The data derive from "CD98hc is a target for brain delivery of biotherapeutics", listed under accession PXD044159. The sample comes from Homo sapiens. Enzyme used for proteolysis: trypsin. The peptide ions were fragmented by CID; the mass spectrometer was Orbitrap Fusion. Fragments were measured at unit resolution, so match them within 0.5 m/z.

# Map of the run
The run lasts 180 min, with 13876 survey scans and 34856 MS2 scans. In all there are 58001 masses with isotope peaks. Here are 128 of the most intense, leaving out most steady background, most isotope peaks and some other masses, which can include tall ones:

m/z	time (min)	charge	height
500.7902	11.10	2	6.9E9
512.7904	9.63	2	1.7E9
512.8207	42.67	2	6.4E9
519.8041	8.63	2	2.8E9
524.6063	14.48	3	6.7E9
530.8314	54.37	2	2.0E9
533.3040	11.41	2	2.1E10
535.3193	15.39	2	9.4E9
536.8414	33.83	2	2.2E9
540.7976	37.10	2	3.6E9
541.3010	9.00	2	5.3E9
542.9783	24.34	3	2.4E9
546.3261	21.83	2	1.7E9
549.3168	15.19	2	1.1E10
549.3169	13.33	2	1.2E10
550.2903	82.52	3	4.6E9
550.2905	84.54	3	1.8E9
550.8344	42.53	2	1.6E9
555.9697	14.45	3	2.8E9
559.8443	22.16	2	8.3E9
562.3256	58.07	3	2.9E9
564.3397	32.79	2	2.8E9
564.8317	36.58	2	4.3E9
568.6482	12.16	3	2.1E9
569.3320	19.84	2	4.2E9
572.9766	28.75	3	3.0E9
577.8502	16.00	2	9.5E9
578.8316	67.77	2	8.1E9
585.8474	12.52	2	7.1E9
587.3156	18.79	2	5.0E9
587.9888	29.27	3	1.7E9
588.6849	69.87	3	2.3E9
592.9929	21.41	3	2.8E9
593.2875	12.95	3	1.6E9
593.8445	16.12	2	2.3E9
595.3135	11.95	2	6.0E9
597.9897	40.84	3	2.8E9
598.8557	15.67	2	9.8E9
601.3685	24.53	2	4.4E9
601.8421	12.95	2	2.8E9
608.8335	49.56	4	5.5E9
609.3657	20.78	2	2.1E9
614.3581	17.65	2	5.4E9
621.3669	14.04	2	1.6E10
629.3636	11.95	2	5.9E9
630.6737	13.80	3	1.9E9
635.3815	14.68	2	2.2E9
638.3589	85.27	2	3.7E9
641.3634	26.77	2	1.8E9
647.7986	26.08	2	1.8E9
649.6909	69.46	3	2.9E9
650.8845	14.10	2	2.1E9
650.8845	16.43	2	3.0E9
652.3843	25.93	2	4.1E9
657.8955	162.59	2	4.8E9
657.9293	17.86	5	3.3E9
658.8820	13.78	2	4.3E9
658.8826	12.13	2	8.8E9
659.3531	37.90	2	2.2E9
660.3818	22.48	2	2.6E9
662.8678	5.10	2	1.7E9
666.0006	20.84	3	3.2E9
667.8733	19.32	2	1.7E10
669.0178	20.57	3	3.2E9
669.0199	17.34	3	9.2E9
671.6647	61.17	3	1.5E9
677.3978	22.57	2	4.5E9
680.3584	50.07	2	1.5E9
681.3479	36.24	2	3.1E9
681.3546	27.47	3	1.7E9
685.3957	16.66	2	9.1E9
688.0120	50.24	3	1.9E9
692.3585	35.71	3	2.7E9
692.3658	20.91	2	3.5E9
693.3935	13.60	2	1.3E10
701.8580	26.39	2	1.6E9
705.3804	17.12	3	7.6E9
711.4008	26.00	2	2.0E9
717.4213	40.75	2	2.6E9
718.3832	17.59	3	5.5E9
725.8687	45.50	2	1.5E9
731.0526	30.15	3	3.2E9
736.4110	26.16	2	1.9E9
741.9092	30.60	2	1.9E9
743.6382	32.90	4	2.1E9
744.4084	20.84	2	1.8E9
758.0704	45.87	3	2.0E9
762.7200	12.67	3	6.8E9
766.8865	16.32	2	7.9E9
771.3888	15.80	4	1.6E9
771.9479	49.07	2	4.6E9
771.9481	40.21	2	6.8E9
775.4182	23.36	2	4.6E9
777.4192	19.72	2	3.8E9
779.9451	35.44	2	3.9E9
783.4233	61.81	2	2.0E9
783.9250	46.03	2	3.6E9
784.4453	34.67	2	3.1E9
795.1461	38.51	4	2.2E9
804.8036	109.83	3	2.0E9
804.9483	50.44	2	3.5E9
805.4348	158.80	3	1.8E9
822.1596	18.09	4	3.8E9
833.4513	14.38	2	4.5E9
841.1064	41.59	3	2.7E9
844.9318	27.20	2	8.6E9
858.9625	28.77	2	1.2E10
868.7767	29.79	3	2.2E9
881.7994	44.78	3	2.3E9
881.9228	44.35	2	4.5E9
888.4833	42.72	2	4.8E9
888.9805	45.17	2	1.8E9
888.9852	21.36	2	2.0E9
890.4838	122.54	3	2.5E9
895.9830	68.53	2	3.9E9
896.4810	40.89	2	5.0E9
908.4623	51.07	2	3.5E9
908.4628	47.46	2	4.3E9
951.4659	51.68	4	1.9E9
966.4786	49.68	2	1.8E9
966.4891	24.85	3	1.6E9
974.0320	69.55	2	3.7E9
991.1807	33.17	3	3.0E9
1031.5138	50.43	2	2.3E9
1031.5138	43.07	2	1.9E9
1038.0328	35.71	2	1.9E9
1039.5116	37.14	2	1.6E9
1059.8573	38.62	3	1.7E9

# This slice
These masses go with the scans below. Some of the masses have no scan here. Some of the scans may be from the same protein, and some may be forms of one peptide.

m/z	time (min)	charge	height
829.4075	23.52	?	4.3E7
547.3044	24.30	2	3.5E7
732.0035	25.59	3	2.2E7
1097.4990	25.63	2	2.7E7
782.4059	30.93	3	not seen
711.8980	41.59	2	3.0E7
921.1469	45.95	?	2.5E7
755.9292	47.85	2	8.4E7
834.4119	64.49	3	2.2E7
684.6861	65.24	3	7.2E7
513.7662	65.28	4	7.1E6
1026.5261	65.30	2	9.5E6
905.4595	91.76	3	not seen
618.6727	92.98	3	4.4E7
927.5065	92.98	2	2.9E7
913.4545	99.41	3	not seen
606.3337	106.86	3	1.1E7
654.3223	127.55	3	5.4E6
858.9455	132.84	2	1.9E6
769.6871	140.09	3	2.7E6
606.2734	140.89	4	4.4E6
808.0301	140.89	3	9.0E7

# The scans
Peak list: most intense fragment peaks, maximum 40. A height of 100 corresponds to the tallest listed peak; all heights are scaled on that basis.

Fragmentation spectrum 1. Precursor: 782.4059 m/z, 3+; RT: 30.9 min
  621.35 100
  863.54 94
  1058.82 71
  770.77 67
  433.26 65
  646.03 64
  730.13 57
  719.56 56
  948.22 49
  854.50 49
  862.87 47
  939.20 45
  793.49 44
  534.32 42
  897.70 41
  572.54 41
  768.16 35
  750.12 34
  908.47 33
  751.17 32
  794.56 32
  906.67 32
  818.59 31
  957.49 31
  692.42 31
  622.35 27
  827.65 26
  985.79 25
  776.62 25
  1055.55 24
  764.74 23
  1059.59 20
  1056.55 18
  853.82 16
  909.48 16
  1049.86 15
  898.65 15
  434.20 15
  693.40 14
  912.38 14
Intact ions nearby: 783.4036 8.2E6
Ranking:
1. [TMT6plex]-HRHPDEAAFFDTASTGK[TMT6plex]	99%
From: Fibrinogen alpha chain (FGA, P02671)
Ion assignments:
  621.35 100 y4
  863.54 94 unknown
  1058.82 71 unknown
  770.77 67 unknown
  433.26 65 y2
  646.03 64 b9^2
  730.13 57 unknown
  719.56 56 b10^2
  948.22 49 unknown
  854.50 49 unknown
  862.87 47 b13^2
  939.20 45 unknown
  793.49 44 y6
  534.32 42 y3
  897.70 41 unknown
  572.54 41 b8^2
  768.16 35 unknown
  750.12 34 unknown
  908.47 33 y7
  751.17 32 unknown
  794.56 32 unknown
  906.67 32 b14^2
  818.59 31 unknown
  957.49 31 unknown
  692.42 31 y5
  622.35 27 y4 isotope
  827.65 26 b12^2
  985.79 25 b16^2
  776.62 25 unknown
  1055.55 24 y8
  764.74 23 unknown
  1059.59 20 unknown
  1056.55 18 y8 isotope
  853.82 16 b13-18^2
  909.48 16 y7 isotope
  1049.86 15 unknown
  898.65 15 unknown
  434.20 15 y2 isotope
  693.40 14 y5 isotope
  912.38 14 y15^2

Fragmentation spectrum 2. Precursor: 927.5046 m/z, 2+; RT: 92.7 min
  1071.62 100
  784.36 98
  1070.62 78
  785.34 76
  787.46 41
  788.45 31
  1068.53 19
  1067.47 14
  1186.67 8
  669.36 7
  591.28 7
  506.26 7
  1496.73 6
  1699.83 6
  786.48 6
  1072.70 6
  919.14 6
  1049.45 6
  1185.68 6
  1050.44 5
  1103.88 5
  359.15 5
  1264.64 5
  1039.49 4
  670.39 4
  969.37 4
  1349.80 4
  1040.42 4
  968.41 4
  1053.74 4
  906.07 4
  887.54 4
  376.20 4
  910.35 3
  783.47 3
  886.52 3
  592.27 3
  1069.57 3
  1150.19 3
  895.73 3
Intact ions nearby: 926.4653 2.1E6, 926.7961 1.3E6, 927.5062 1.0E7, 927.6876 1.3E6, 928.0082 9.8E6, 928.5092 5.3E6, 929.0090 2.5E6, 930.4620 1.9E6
Ranking:
1. [TMT6plex]-EFYDPSVPVSQK[TMT6plex]	99%
From: Claudin-5 (CLDN5, O00501)
Ion assignments:
  1071.62 100 unknown
  784.36 98 b4
  1070.62 78 y8
  785.34 76 unknown
  787.46 41 y5
  788.45 31 unknown
  1068.53 19 unknown
  1067.47 14 b7
  1186.67 8 unknown
  669.36 7 b3
  591.28 7 y3
  506.26 7 b2
  1496.73 6 unknown
  1699.83 6 unknown
  786.48 6 unknown
  1072.70 6 unknown
  919.14 6 unknown
  1049.45 6 b7-18
  1185.68 6 y9
  1050.44 5 unknown
  1103.88 5 unknown
  359.15 5 b1
  1264.64 5 unknown
  1039.49 4 a7
  670.39 4 unknown
  969.37 4 unknown
  1349.80 4 unknown
  1040.42 4 unknown
  968.41 4 b6
  1053.74 4 y8-17
  906.07 4 unknown
  887.54 4 unknown
  376.20 4 y1
  910.35 3 unknown
  783.47 3 unknown
  886.52 3 y6
  592.27 3 y3 isotope
  1069.57 3 unknown
  1150.19 3 unknown
  895.73 3 unknown

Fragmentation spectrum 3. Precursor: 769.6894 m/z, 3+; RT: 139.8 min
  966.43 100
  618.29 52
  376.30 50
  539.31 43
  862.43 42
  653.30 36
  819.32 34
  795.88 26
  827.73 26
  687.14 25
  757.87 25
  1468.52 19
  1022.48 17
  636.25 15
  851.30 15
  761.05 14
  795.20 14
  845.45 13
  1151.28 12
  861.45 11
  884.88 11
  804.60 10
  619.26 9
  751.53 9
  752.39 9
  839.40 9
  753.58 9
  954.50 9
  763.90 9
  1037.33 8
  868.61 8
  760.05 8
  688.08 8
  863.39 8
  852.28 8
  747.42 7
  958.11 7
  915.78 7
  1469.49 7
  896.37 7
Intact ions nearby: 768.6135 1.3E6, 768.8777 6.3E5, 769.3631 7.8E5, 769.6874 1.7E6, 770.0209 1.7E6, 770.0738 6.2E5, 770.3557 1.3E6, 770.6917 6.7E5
Ranking:
1. [TMT6plex]-SDWPFC[Carbamidomethyl]SDEDWNYK[TMT6plex]	99%
From: Fibrinogen alpha chain (FGA, P02671)
Ion assignments:
  966.43 100 b13^2
  618.29 52 b3
  376.30 50 y1
  539.31 43 y2
  862.43 42 b5
  653.30 36 y3
  819.32 34 b11-18^2
  795.88 26 unknown
  827.73 26 b11^2
  687.14 25 unknown
  757.87 25 unknown
  1468.52 19 b10
  1022.48 17 b6
  636.25 15 y3-17
  851.30 15 unknown
  761.05 14 unknown
  795.20 14 unknown
  845.45 13 y11^2
  1151.28 12 unknown
  861.45 11 unknown
  884.88 11 b12^2
  804.60 10 unknown
  619.26 9 b3 isotope
  751.53 9 unknown
  752.39 9 unknown
  839.40 9 y4
  753.58 9 unknown
  954.50 9 y5
  763.90 9 prec-18^3
  1037.33 8 unknown
  868.61 8 unknown
  760.05 8 unknown
  688.08 8 unknown
  863.39 8 b5 isotope
  852.28 8 unknown
  747.42 7 unknown
  958.11 7 unknown
  915.78 7 unknown
  1469.49 7 b10 isotope
  896.37 7 unknown

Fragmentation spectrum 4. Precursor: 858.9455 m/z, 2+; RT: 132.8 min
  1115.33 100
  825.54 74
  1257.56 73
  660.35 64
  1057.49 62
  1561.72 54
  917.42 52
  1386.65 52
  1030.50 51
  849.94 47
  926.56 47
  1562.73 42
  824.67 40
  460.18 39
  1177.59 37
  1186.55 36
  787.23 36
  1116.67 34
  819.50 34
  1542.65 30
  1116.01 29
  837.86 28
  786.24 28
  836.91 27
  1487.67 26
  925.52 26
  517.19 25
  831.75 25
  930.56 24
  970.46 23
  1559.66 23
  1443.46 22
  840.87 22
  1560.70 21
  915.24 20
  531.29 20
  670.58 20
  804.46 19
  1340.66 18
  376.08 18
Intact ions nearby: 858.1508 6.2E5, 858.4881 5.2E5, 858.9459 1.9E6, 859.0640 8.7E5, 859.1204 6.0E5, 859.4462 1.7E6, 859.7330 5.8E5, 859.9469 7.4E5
Ranking:
1. [TMT6plex]-TEAESGLLFYMAR	99%
From: Laminin subunit alpha-2 (LAMA2, P24043)
Ion assignments:
  1115.33 100 unknown
  825.54 74 unknown
  1257.56 73 y11
  660.35 64 b4
  1057.49 62 y9
  1561.72 54 unknown
  917.42 52 b7
  1386.65 52 y12
  1030.50 51 b8
  849.94 47 prec-18^2
  926.56 47 unknown
  1562.73 42 unknown
  824.67 40 unknown
  460.18 39 b2
  1177.59 37 b9
  1186.55 36 y10
  787.23 36 unknown
  1116.67 34 unknown
  819.50 34 unknown
  1542.65 30 b12
  1116.01 29 unknown
  837.86 28 unknown
  786.24 28 b6-18
  836.91 27 unknown
  1487.67 26 unknown
  925.52 26 unknown
  517.19 25 unknown
  831.75 25 unknown
  930.56 24 unknown
  970.46 23 y8
  1559.66 23 unknown
  1443.46 22 unknown
  840.87 22 unknown
  1560.70 21 unknown
  915.24 20 unknown
  531.29 20 b3
  670.58 20 unknown
  804.46 19 b6
  1340.66 18 b10
  376.08 18 unknown

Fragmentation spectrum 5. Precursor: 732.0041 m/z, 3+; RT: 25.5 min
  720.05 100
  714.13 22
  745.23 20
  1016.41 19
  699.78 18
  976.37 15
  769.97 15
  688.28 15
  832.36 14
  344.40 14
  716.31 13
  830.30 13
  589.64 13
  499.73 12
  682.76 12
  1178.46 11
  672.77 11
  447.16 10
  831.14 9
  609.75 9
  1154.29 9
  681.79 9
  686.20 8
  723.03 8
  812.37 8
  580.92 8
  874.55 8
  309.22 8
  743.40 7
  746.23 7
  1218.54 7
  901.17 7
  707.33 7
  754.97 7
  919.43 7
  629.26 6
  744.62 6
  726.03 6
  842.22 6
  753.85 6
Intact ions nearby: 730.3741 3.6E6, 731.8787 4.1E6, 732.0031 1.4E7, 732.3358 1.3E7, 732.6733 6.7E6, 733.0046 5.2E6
Ranking:
1. [TMT6plex]-NPSSAGSWN[Deamidated]SGSSGPGSTGNR	90%
From: Fibrinogen alpha chain (FGA, P02671)
Ion assignments:
  720.05 100 unknown
  714.13 22 unknown
  745.23 20 y8
  1016.41 19 b8
  699.78 18 unknown
  976.37 15 y11
  769.97 15 unknown
  688.28 15 y7
  832.36 14 y9
  344.40 14 unknown
  716.31 13 b13-18^2
  830.30 13 b7
  589.64 13 y13^2
  499.73 12 unknown
  682.76 12 y14^2
  1178.46 11 y13
  672.77 11 b12-18^2
  447.16 10 y4
  831.14 9 unknown
  609.75 9 b10^2
  1154.29 9 unknown
  681.79 9 b12^2
  686.20 8 b5
  723.03 8 unknown
  812.37 8 b7-18
  580.92 8 y13-18^2
  874.55 8 b17^2
  309.22 8 unknown
  743.40 7 b6
  746.23 7 y8 isotope
  1218.54 7 b10
  901.17 7 unknown
  707.33 7 unknown
  754.97 7 y16^2
  919.43 7 y10
  629.26 6 b11-18^2
  744.62 6 unknown
  726.03 6 unknown
  842.22 6 unknown
  753.85 6 b14^2

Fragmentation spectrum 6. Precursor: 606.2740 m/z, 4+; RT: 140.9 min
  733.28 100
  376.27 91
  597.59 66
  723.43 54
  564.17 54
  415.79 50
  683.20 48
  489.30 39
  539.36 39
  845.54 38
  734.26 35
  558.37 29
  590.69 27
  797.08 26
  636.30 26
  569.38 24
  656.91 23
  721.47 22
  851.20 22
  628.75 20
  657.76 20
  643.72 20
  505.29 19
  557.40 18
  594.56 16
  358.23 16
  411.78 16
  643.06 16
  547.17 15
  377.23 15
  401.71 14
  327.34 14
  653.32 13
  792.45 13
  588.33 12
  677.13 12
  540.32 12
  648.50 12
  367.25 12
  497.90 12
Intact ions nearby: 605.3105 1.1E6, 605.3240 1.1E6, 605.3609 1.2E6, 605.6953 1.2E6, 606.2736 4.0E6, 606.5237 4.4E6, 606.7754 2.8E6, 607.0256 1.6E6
Compared with scan 3, this peptide measures about 115.02 Da heavier. Shared peaks include that scan's y1, y2, y3 and y11^2. Shifted by that mass: that scan's b3 to 733.28 (b4 here).
Ranking:
1. [TMT6plex]-DSDWPFC[Carbamidomethyl]SDEDWNYK[TMT6plex]	99%
From: Fibrinogen alpha chain (FGA, P02671)
Ion assignments:
  733.28 100 b4
  376.27 91 y1
  597.59 66 unknown
  723.43 54 y9^2
  564.17 54 unknown
  415.79 50 unknown
  683.20 48 unknown
  489.30 39 unknown
  539.36 39 y2
  845.54 38 y11^2
  734.26 35 b4 isotope
  558.37 29 unknown
  590.69 27 unknown
  797.08 26 y10^2
  636.30 26 unknown
  569.38 24 b7^2
  656.91 23 unknown
  721.47 22 unknown
  851.20 22 unknown
  628.75 20 unknown
  657.76 20 unknown
  643.72 20 y8^2
  505.29 19 unknown
  557.40 18 unknown
  594.56 16 unknown
  358.23 16 y1-18
  411.78 16 unknown
  643.06 16 unknown
  547.17 15 b3
  377.23 15 y1 isotope
  401.71 14 unknown
  327.34 14 y3^2
  653.32 13 y3
  792.45 13 b11^2
  588.33 12 unknown
  677.13 12 unknown
  540.32 12 y2 isotope
  648.50 12 unknown
  367.25 12 unknown
  497.90 12 unknown

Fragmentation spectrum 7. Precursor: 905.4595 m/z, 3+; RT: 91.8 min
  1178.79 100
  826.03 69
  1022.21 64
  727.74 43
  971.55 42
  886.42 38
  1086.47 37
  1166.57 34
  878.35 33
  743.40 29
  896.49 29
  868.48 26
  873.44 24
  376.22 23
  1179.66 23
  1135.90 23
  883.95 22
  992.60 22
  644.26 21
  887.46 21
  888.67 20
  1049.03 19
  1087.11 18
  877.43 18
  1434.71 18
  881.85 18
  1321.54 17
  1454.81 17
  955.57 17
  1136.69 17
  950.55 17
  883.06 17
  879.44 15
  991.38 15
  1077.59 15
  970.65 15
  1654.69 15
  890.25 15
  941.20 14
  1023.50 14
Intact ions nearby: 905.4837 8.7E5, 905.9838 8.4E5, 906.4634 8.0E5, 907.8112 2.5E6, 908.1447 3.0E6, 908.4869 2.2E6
Ranking:
1. SQEVVETMC[Carbamidomethyl]PVPAAATSNVHMVK[TMT6plex]	90%
From: KN motif and ankyrin repeat domain-containing protein 2 (KANK2, Q63ZY3)
Ion assignments:
  1178.79 100 unknown
  826.03 69 y14^2
  1022.21 64 y17^2
  727.74 43 y12^2
  971.55 42 y16^2
  886.42 38 b8-18
  1086.47 37 y18^2
  1166.57 34 unknown
  878.35 33 unknown
  743.40 29 y4
  896.49 29 unknown
  868.48 26 unknown
  873.44 24 unknown
  376.22 23 y1
  1179.66 23 unknown
  1135.90 23 y19^2
  883.95 22 unknown
  992.60 22 unknown
  644.26 21 a6 or y10^2
  887.46 21 b8-18 isotope
  888.67 20 unknown
  1049.03 19 unknown
  1087.11 18 unknown
  877.43 18 unknown
  1434.71 18 unknown
  881.85 18 unknown
  1321.54 17 unknown
  1454.81 17 y12
  955.57 17 unknown
  1136.69 17 unknown
  950.55 17 unknown
  883.06 17 unknown
  879.44 15 unknown
  991.38 15 unknown
  1077.59 15 y18-18^2
  970.65 15 unknown
  1654.69 15 unknown
  890.25 15 unknown
  941.20 14 unknown
  1023.50 14 unknown

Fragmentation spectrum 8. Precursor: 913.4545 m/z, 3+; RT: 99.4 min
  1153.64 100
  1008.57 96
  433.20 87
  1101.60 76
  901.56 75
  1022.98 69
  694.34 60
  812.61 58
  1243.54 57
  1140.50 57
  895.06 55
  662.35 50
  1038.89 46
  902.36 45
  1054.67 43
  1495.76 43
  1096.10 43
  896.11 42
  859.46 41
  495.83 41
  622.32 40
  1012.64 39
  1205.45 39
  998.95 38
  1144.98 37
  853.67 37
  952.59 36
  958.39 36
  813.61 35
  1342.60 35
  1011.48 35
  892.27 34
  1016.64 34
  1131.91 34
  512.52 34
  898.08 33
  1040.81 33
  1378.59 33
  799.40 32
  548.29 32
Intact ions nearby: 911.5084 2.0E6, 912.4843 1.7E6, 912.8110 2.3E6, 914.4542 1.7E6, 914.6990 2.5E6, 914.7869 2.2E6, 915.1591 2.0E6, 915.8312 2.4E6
Ranking:
1. [TMT6plex]-VSYDLGSGMASVVSNQ[Deamidated]NHNDGK[TMT6plex]	30%
2. [TMT6plex]-VSYDLGSGMASVVSNQN[Deamidated]HNDGK[TMT6plex]	30%
3. [TMT6plex]-VSYDLGSGMASVVSN[Deamidated]QNHNDGK[TMT6plex]	30%
These differ only in where the modification sits.
From: Laminin subunit alpha-2 (LAMA2, P24043)
Ion assignments under the best match:
  1153.64 100 b20^2
  1008.57 96 b8
  433.20 87 y2
  1101.60 76 unknown
  901.56 75 unknown
  1022.98 69 y18^2
  694.34 60 b4
  812.61 58 unknown
  1243.54 57 y9
  1140.50 57 unknown
  895.06 55 unknown
  662.35 50 y4
  1038.89 46 b18^2
  902.36 45 unknown
  1054.67 43 unknown
  1495.76 43 b13
  1096.10 43 b19^2
  896.11 42 unknown
  859.46 41 unknown
  495.83 41 unknown
  622.32 40 y9^2
  1012.64 39 unknown
  1205.45 39 y21^2
  998.95 38 unknown
  1144.98 37 unknown
  853.67 37 unknown
  952.59 36 unknown
  958.39 36 unknown
  813.61 35 unknown
  1342.60 35 y10
  1011.48 35 unknown
  892.27 34 unknown
  1016.64 34 unknown
  1131.91 34 unknown
  512.52 34 unknown
  898.08 33 unknown
  1040.81 33 unknown
  1378.59 33 unknown
  799.40 32 y5
  548.29 32 y3

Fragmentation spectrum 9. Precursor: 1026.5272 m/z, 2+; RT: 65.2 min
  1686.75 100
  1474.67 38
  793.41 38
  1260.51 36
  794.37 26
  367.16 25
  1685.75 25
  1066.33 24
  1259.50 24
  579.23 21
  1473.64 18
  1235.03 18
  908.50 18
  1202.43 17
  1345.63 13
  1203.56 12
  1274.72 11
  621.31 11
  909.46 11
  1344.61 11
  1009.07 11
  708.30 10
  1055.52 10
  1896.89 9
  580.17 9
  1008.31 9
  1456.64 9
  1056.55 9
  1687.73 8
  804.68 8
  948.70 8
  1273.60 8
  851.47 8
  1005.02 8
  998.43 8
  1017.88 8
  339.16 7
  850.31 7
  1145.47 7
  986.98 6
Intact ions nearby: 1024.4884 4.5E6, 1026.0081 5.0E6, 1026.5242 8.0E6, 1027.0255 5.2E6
Relative to scan 1, this peptide measures about 293.16 Da lighter. The peaks in common include that scan's y4, y6, y7 and y8.
Ranking:
1. [TMT6plex]-HPDEAAFFDTASTGK[TMT6plex]	99%
From: Fibrinogen alpha chain (FGA, P02671)
Ion assignments:
  1686.75 100 unknown
  1474.67 38 unknown
  793.41 38 y6
  1260.51 36 unknown
  794.37 26 unknown
  367.16 25 b1
  1685.75 25 y14
  1066.33 24 unknown
  1259.50 24 b9
  579.23 21 b3
  1473.64 18 y12
  1235.03 18 unknown
  908.50 18 y7
  1202.43 17 y9
  1345.63 13 unknown
  1203.56 12 y9 isotope
  1274.72 11 unknown
  621.31 11 y4
  909.46 11 y7 isotope
  1344.61 11 y11
  1009.07 11 unknown
  708.30 10 b4
  1055.52 10 y8
  1896.89 9 unknown
  580.17 9 b3 isotope
  1008.31 9 unknown
  1456.64 9 y12-17
  1056.55 9 unknown
  1687.73 8 unknown
  804.68 8 unknown
  948.70 8 unknown
  1273.60 8 y10
  851.47 8 unknown
  1005.02 8 unknown
  998.43 8 unknown
  1017.88 8 unknown
  339.16 7 a1
  850.31 7 b6
  1145.47 7 unknown
  986.98 6 unknown

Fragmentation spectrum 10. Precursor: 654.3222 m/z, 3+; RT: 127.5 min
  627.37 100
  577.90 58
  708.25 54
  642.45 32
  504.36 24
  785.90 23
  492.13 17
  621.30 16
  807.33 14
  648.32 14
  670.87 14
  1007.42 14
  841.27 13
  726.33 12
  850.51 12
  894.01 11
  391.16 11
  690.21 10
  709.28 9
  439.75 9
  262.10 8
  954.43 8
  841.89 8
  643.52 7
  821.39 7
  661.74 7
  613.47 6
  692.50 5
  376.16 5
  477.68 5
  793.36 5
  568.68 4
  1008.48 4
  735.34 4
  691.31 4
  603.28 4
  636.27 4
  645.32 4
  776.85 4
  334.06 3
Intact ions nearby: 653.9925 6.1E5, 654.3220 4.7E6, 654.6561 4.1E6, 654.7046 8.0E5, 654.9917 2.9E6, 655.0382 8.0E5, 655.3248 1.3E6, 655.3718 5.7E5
Ranking:
1. [TMT6plex]-FSPM[Oxidation]LGEFVSETESR	65%
2. [TMT6plex]-FSP[Oxidation]MLGEFVSETESR	35%
These differ only in where the modification sits.
From: Fibrinogen alpha chain (FGA, P02671)
Ion assignments under the best match:
  627.37 100 y11^2 or b9^2
  577.90 58 b8^2
  708.25 54 y6
  642.45 32 unknown
  504.36 24 b7^2
  785.90 23 b12^2
  492.13 17 y4
  621.30 16 y5
  807.33 14 y7
  648.32 14 prec-18^3
  670.87 14 b10^2
  1007.42 14 b7
  841.27 13 b13-18^2
  726.33 12 b11-18^2
  850.51 12 b13^2
  894.01 11 b14^2
  391.16 11 y3
  690.21 10 y6-18 or b4-18
  709.28 9 y6 isotope
  439.75 9 b6^2
  262.10 8 y2
  954.43 8 y8
  841.89 8 unknown
  643.52 7 unknown
  821.39 7 b5
  661.74 7 b10-18^2
  613.47 6 unknown
  692.50 5 unknown
  376.16 5 unknown
  477.68 5 y8^2
  793.36 5 unknown
  568.68 4 b8-18^2
  1008.48 4 b7 isotope
  735.34 4 b11^2
  691.31 4 unknown
  603.28 4 y5-18
  636.27 4 unknown
  645.32 4 unknown
  776.85 4 b12-18^2
  334.06 3 unknown

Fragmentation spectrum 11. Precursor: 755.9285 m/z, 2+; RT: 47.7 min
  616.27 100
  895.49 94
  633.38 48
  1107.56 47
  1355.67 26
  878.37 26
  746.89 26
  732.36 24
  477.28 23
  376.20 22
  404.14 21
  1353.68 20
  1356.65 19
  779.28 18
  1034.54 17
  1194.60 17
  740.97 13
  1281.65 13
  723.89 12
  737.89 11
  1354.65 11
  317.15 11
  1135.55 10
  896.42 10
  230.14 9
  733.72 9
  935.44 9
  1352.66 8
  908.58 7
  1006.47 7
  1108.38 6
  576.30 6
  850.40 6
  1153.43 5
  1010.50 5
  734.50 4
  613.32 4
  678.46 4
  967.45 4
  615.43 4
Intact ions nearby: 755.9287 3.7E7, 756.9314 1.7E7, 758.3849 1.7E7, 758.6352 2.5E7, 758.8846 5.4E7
Ranking:
1. [TMT6plex]-SSPDYVGVTK[TMT6plex]	99%
From: Laminin subunit alpha-2 (LAMA2, P24043)
Ion assignments:
  616.27 100 b4
  895.49 94 y6
  633.38 48 y4
  1107.56 47 y8
  1355.67 26 unknown
  878.37 26 b6
  746.89 26 prec-18^2
  732.36 24 y5
  477.28 23 y2
  376.20 22 y1 or a2
  404.14 21 b2
  1353.68 20 unknown
  1356.65 19 unknown
  779.28 18 b5
  1034.54 17 b8
  1194.60 17 y9
  740.97 13 unknown
  1281.65 13 unknown
  723.89 12 unknown
  737.89 11 unknown
  1354.65 11 unknown
  317.15 11 b1
  1135.55 10 b9
  896.42 10 y6 isotope
  230.14 9 unknown
  733.72 9 unknown
  935.44 9 b7
  1352.66 8 unknown
  908.58 7 unknown
  1006.47 7 a8
  1108.38 6 y8 isotope
  576.30 6 y3
  850.40 6 a6
  1153.43 5 unknown
  1010.50 5 y7
  734.50 4 unknown
  613.32 4 unknown
  678.46 4 unknown
  967.45 4 unknown
  615.43 4 y4-18

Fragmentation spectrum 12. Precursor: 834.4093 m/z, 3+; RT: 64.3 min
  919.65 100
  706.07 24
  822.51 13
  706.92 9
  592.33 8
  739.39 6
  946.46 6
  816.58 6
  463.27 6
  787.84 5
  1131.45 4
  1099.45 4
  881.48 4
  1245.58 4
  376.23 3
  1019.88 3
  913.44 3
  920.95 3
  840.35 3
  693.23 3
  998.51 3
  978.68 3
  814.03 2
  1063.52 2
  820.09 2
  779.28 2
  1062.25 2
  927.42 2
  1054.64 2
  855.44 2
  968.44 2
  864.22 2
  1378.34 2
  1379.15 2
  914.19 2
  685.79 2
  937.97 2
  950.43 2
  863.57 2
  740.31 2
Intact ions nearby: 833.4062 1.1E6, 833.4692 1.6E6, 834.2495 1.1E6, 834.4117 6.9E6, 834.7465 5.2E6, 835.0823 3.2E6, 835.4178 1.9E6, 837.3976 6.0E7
Ranking:
1. [TMT6plex]-QFTSSTSYNR[Deamidated]GDSTFESK[TMT6plex]	80%
2. [TMT6plex]-QFTSSTSYN[Deamidated]RGDSTFESK[TMT6plex]	10%
These differ only in where the modification sits.
From: Fibrinogen alpha chain (FGA, P02671)
Ion assignments under the best match:
  919.65 100 unknown
  706.07 24 unknown
  822.51 13 b13-18^2 or y5-18
  706.92 9 unknown
  592.33 8 y3
  739.39 6 y4
  946.46 6 b15-18^2
  816.58 6 unknown
  463.27 6 y2
  787.84 5 b12^2
  1131.45 4 b8
  1099.45 4 y8
  881.48 4 b6
  1245.58 4 b9
  376.23 3 y1
  1019.88 3 b16^2
  913.44 3 unknown
  920.95 3 unknown
  840.35 3 y5
  693.23 3 unknown
  998.51 3 unknown
  978.68 3 unknown
  814.03 2 unknown
  1063.52 2 unknown
  820.09 2 unknown
  779.28 2 unknown
  1062.25 2 unknown
  927.42 2 y6
  1054.64 2 unknown
  855.44 2 unknown
  968.44 2 b7
  864.22 2 unknown
  1378.34 2 unknown
  1379.15 2 unknown
  914.19 2 unknown
  685.79 2 unknown
  937.97 2 unknown
  950.43 2 unknown
  863.57 2 unknown
  740.31 2 y4 isotope

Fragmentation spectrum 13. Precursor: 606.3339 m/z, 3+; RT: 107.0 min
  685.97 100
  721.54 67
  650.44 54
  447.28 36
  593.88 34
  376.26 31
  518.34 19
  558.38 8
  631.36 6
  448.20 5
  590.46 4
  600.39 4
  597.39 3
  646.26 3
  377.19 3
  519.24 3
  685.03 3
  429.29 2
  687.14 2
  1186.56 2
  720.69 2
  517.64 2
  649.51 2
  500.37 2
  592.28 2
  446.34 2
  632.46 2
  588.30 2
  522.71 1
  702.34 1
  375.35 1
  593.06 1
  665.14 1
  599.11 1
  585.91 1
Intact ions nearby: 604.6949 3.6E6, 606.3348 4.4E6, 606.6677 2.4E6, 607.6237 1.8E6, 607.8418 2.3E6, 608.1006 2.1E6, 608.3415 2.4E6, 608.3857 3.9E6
Ranking:
1. [TMT6plex]-DLGMPDGEAALAAK[TMT6plex]	90%
From: KN motif and ankyrin repeat domain-containing protein 2 (KANK2, Q63ZY3)
Ion assignments:
  685.97 100 b12^2
  721.54 67 b13^2
  650.44 54 b11^2
  447.28 36 y2
  593.88 34 b10^2
  376.26 31 y1
  518.34 19 y3
  558.38 8 b9^2
  631.36 6 y4
  448.20 5 y2 isotope
  590.46 4 unknown
  600.39 4 prec-18^3
  597.39 3 unknown
  646.26 3 b4
  377.19 3 y1 isotope
  519.24 3 y3 isotope
  685.03 3 unknown
  429.29 2 y2-18
  687.14 2 unknown
  1186.56 2 b10
  720.69 2 unknown
  517.64 2 unknown
  649.51 2 unknown
  500.37 2 unknown
  592.28 2 unknown
  446.34 2 unknown
  632.46 2 y4 isotope
  588.30 2 unknown
  522.71 1 unknown
  702.34 1 unknown
  375.35 1 unknown
  593.06 1 unknown
  665.14 1 unknown
  599.11 1 unknown
  585.91 1 unknown

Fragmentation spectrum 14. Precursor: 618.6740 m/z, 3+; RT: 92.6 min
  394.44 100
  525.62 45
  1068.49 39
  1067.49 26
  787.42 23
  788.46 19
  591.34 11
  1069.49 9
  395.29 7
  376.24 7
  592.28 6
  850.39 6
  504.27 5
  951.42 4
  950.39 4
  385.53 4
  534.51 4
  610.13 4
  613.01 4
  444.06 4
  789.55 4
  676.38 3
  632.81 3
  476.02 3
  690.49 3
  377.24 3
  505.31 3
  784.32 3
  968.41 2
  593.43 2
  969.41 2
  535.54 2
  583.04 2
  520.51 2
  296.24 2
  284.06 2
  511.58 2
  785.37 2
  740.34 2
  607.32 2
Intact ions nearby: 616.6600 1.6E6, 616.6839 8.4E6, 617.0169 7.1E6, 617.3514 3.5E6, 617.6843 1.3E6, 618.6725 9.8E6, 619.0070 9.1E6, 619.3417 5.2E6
The same neutral mass as scan 2, at another charge and at about the same time. Shared peaks include that scan's b4, b6, b7, y1, y3 and y5.
Ranking:
1. [TMT6plex]-EFYDPSVPVSQK[TMT6plex]	99%
From: Claudin-5 (CLDN5, O00501)
Ion assignments:
  394.44 100 y5^2
  525.62 45 b7-18^2
  1068.49 39 unknown
  1067.49 26 b7
  787.42 23 y5
  788.46 19 unknown
  591.34 11 y3
  1069.49 9 unknown
  395.29 7 unknown
  376.24 7 y1
  592.28 6 y3 isotope
  850.39 6 unknown
  504.27 5 y2
  951.42 4 unknown
  950.39 4 b6-18
  385.53 4 unknown
  534.51 4 unknown
  610.13 4 unknown
  613.01 4 unknown
  444.06 4 unknown
  789.55 4 unknown
  676.38 3 unknown
  632.81 3 unknown
  476.02 3 unknown
  690.49 3 y4
  377.24 3 y1 isotope
  505.31 3 unknown
  784.32 3 b4
  968.41 2 b6
  593.43 2 unknown
  969.41 2 unknown
  535.54 2 unknown
  583.04 2 unknown
  520.51 2 unknown
  296.24 2 unknown
  284.06 2 unknown
  511.58 2 unknown
  785.37 2 unknown
  740.34 2 unknown
  607.32 2 unknown

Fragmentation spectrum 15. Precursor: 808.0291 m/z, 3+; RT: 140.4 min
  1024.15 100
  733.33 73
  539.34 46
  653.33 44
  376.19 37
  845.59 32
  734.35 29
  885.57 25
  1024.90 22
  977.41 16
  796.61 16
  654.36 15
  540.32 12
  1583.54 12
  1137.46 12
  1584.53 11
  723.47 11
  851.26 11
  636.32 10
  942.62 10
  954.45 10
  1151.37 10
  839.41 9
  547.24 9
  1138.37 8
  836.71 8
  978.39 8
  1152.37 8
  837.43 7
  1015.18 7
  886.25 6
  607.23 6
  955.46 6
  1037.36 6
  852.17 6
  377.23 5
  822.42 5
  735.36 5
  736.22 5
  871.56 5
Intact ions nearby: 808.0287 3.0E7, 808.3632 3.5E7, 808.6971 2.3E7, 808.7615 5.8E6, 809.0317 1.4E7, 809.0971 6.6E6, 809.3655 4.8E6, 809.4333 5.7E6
Same neutral mass as scan 6, in a different charge state and at about the same time. The peaks in common include that scan's b3, b4, y1, y2, y3, y9^2, y10^2 and y11^2.
Ranking:
1. [TMT6plex]-DSDWPFC[Carbamidomethyl]SDEDWNYK[TMT6plex]	99%
From: Fibrinogen alpha chain (FGA, P02671)
Ion assignments:
  1024.15 100 b14^2
  733.33 73 b4
  539.34 46 y2
  653.33 44 y3
  376.19 37 y1
  845.59 32 y11^2
  734.35 29 b4 isotope
  885.57 25 b12^2
  1024.90 22 unknown
  977.41 16 b6
  796.61 16 y10^2
  654.36 15 y3 isotope
  540.32 12 y2 isotope
  1583.54 12 b11
  1137.46 12 b7
  1584.53 11 b11 isotope
  723.47 11 y9^2
  851.26 11 unknown
  636.32 10 y3-17
  942.62 10 b13^2
  954.45 10 y5
  1151.37 10 unknown
  839.41 9 y4
  547.24 9 b3
  1138.37 8 b7 isotope
  836.71 8 unknown
  978.39 8 b6 isotope
  1152.37 8 unknown
  837.43 7 unknown
  1015.18 7 unknown
  886.25 6 unknown
  607.23 6 unknown
  955.46 6 y5 isotope
  1037.36 6 unknown
  852.17 6 unknown
  377.23 5 y1 isotope
  822.42 5 y4-17
  735.36 5 unknown
  736.22 5 unknown
  871.56 5 unknown

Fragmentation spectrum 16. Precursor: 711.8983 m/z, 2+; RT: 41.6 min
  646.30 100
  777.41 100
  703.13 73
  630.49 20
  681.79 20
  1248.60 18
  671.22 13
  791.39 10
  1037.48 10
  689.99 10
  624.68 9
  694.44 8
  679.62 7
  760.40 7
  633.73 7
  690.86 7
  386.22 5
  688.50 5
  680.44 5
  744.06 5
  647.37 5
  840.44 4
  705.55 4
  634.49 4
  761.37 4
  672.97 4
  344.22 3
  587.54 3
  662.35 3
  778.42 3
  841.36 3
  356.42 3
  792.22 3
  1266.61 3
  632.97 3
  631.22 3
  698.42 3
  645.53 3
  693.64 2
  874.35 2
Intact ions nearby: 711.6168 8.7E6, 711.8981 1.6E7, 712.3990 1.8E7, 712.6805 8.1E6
Ranking:
1. [TMT6plex]-RYLDGLTAER	99%
From: Keratin, type II cytoskeletal 2 epidermal (KRT2, P35908) (or a close relative), a common contaminant
Ion assignments:
  646.30 100 y6
  777.41 100 b4
  703.13 73 prec-18^2
  630.49 20 unknown
  681.79 20 unknown
  1248.60 18 b9
  671.22 13 unknown
  791.39 10 unknown
  1037.48 10 y9
  689.99 10 unknown
  624.68 9 b9^2
  694.44 8 unknown
  679.62 7 unknown
  760.40 7 b4-17
  633.73 7 unknown
  690.86 7 unknown
  386.22 5 b1
  688.50 5 unknown
  680.44 5 unknown
  744.06 5 unknown
  647.37 5 y6 isotope
  840.44 4 unknown
  705.55 4 unknown
  634.49 4 unknown
  761.37 4 unknown
  672.97 4 unknown
  344.22 3 unknown
  587.54 3 unknown
  662.35 3 b3
  778.42 3 b4 isotope
  841.36 3 unknown
  356.42 3 unknown
  792.22 3 unknown
  1266.61 3 unknown
  632.97 3 unknown
  631.22 3 unknown
  698.42 3 unknown
  645.53 3 unknown
  693.64 2 unknown
  874.35 2 y8

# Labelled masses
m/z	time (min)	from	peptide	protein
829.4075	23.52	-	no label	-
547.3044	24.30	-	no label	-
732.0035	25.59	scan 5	[TMT6plex]-NPSSAGSWN[Deamidated]SGSSGPGSTGNR	FGA
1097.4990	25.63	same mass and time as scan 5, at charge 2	[TMT6plex]-NPSSAGSWN[Deamidated]SGSSGPGSTGNR	FGA
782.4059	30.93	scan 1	[TMT6plex]-HRHPDEAAFFDTASTGK[TMT6plex]	FGA
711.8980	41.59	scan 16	[TMT6plex]-RYLDGLTAER	KRT2 (or a close relative), a contaminant
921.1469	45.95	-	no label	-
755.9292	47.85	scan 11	[TMT6plex]-SSPDYVGVTK[TMT6plex]	LAMA2
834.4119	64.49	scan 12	[TMT6plex]-QFTSSTSYNR[Deamidated]GDSTFESK[TMT6plex] (site uncertain)	FGA
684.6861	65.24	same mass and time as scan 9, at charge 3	[TMT6plex]-HPDEAAFFDTASTGK[TMT6plex]	FGA
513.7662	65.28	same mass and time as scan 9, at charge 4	[TMT6plex]-HPDEAAFFDTASTGK[TMT6plex]	FGA
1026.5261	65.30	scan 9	[TMT6plex]-HPDEAAFFDTASTGK[TMT6plex]	FGA
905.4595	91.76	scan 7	SQEVVETMC[Carbamidomethyl]PVPAAATSNVHMVK[TMT6plex]	KANK2
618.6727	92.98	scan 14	[TMT6plex]-EFYDPSVPVSQK[TMT6plex]	CLDN5
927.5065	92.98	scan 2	[TMT6plex]-EFYDPSVPVSQK[TMT6plex]	CLDN5
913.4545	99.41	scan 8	[TMT6plex]-VSYDLGSGMASVVSNQ[Deamidated]NHNDGK[TMT6plex] (site uncertain)	LAMA2
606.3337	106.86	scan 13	[TMT6plex]-DLGMPDGEAALAAK[TMT6plex]	KANK2
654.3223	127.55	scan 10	[TMT6plex]-FSPM[Oxidation]LGEFVSETESR (site uncertain)	FGA
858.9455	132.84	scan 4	[TMT6plex]-TEAESGLLFYMAR	LAMA2
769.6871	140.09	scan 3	[TMT6plex]-SDWPFC[Carbamidomethyl]SDEDWNYK[TMT6plex]	FGA
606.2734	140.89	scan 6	[TMT6plex]-DSDWPFC[Carbamidomethyl]SDEDWNYK[TMT6plex]	FGA
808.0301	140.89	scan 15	[TMT6plex]-DSDWPFC[Carbamidomethyl]SDEDWNYK[TMT6plex]	FGA

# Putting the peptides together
- Scans 1, 3, 5, 6, 9, 10, 12 and 15: 7 peptides of Fibrinogen alpha chain (FGA, P02671). These scans cover residues 49-63, 288-308, 511-527, 533-547 and 582-599 of its 866 residues.
- Scans 4, 8 and 11: 3 peptides of Laminin subunit alpha-2 (LAMA2, P24043). These scans cover residues 2400-2421, 2510-2519 and 2795-2807 of its 3122 residues.
- Scans 7 and 13: 2 peptides of KN motif and ankyrin repeat domain-containing protein 2 (KANK2, Q63ZY3). These scans cover residues 275-288 and 381-403 of its 851 residues.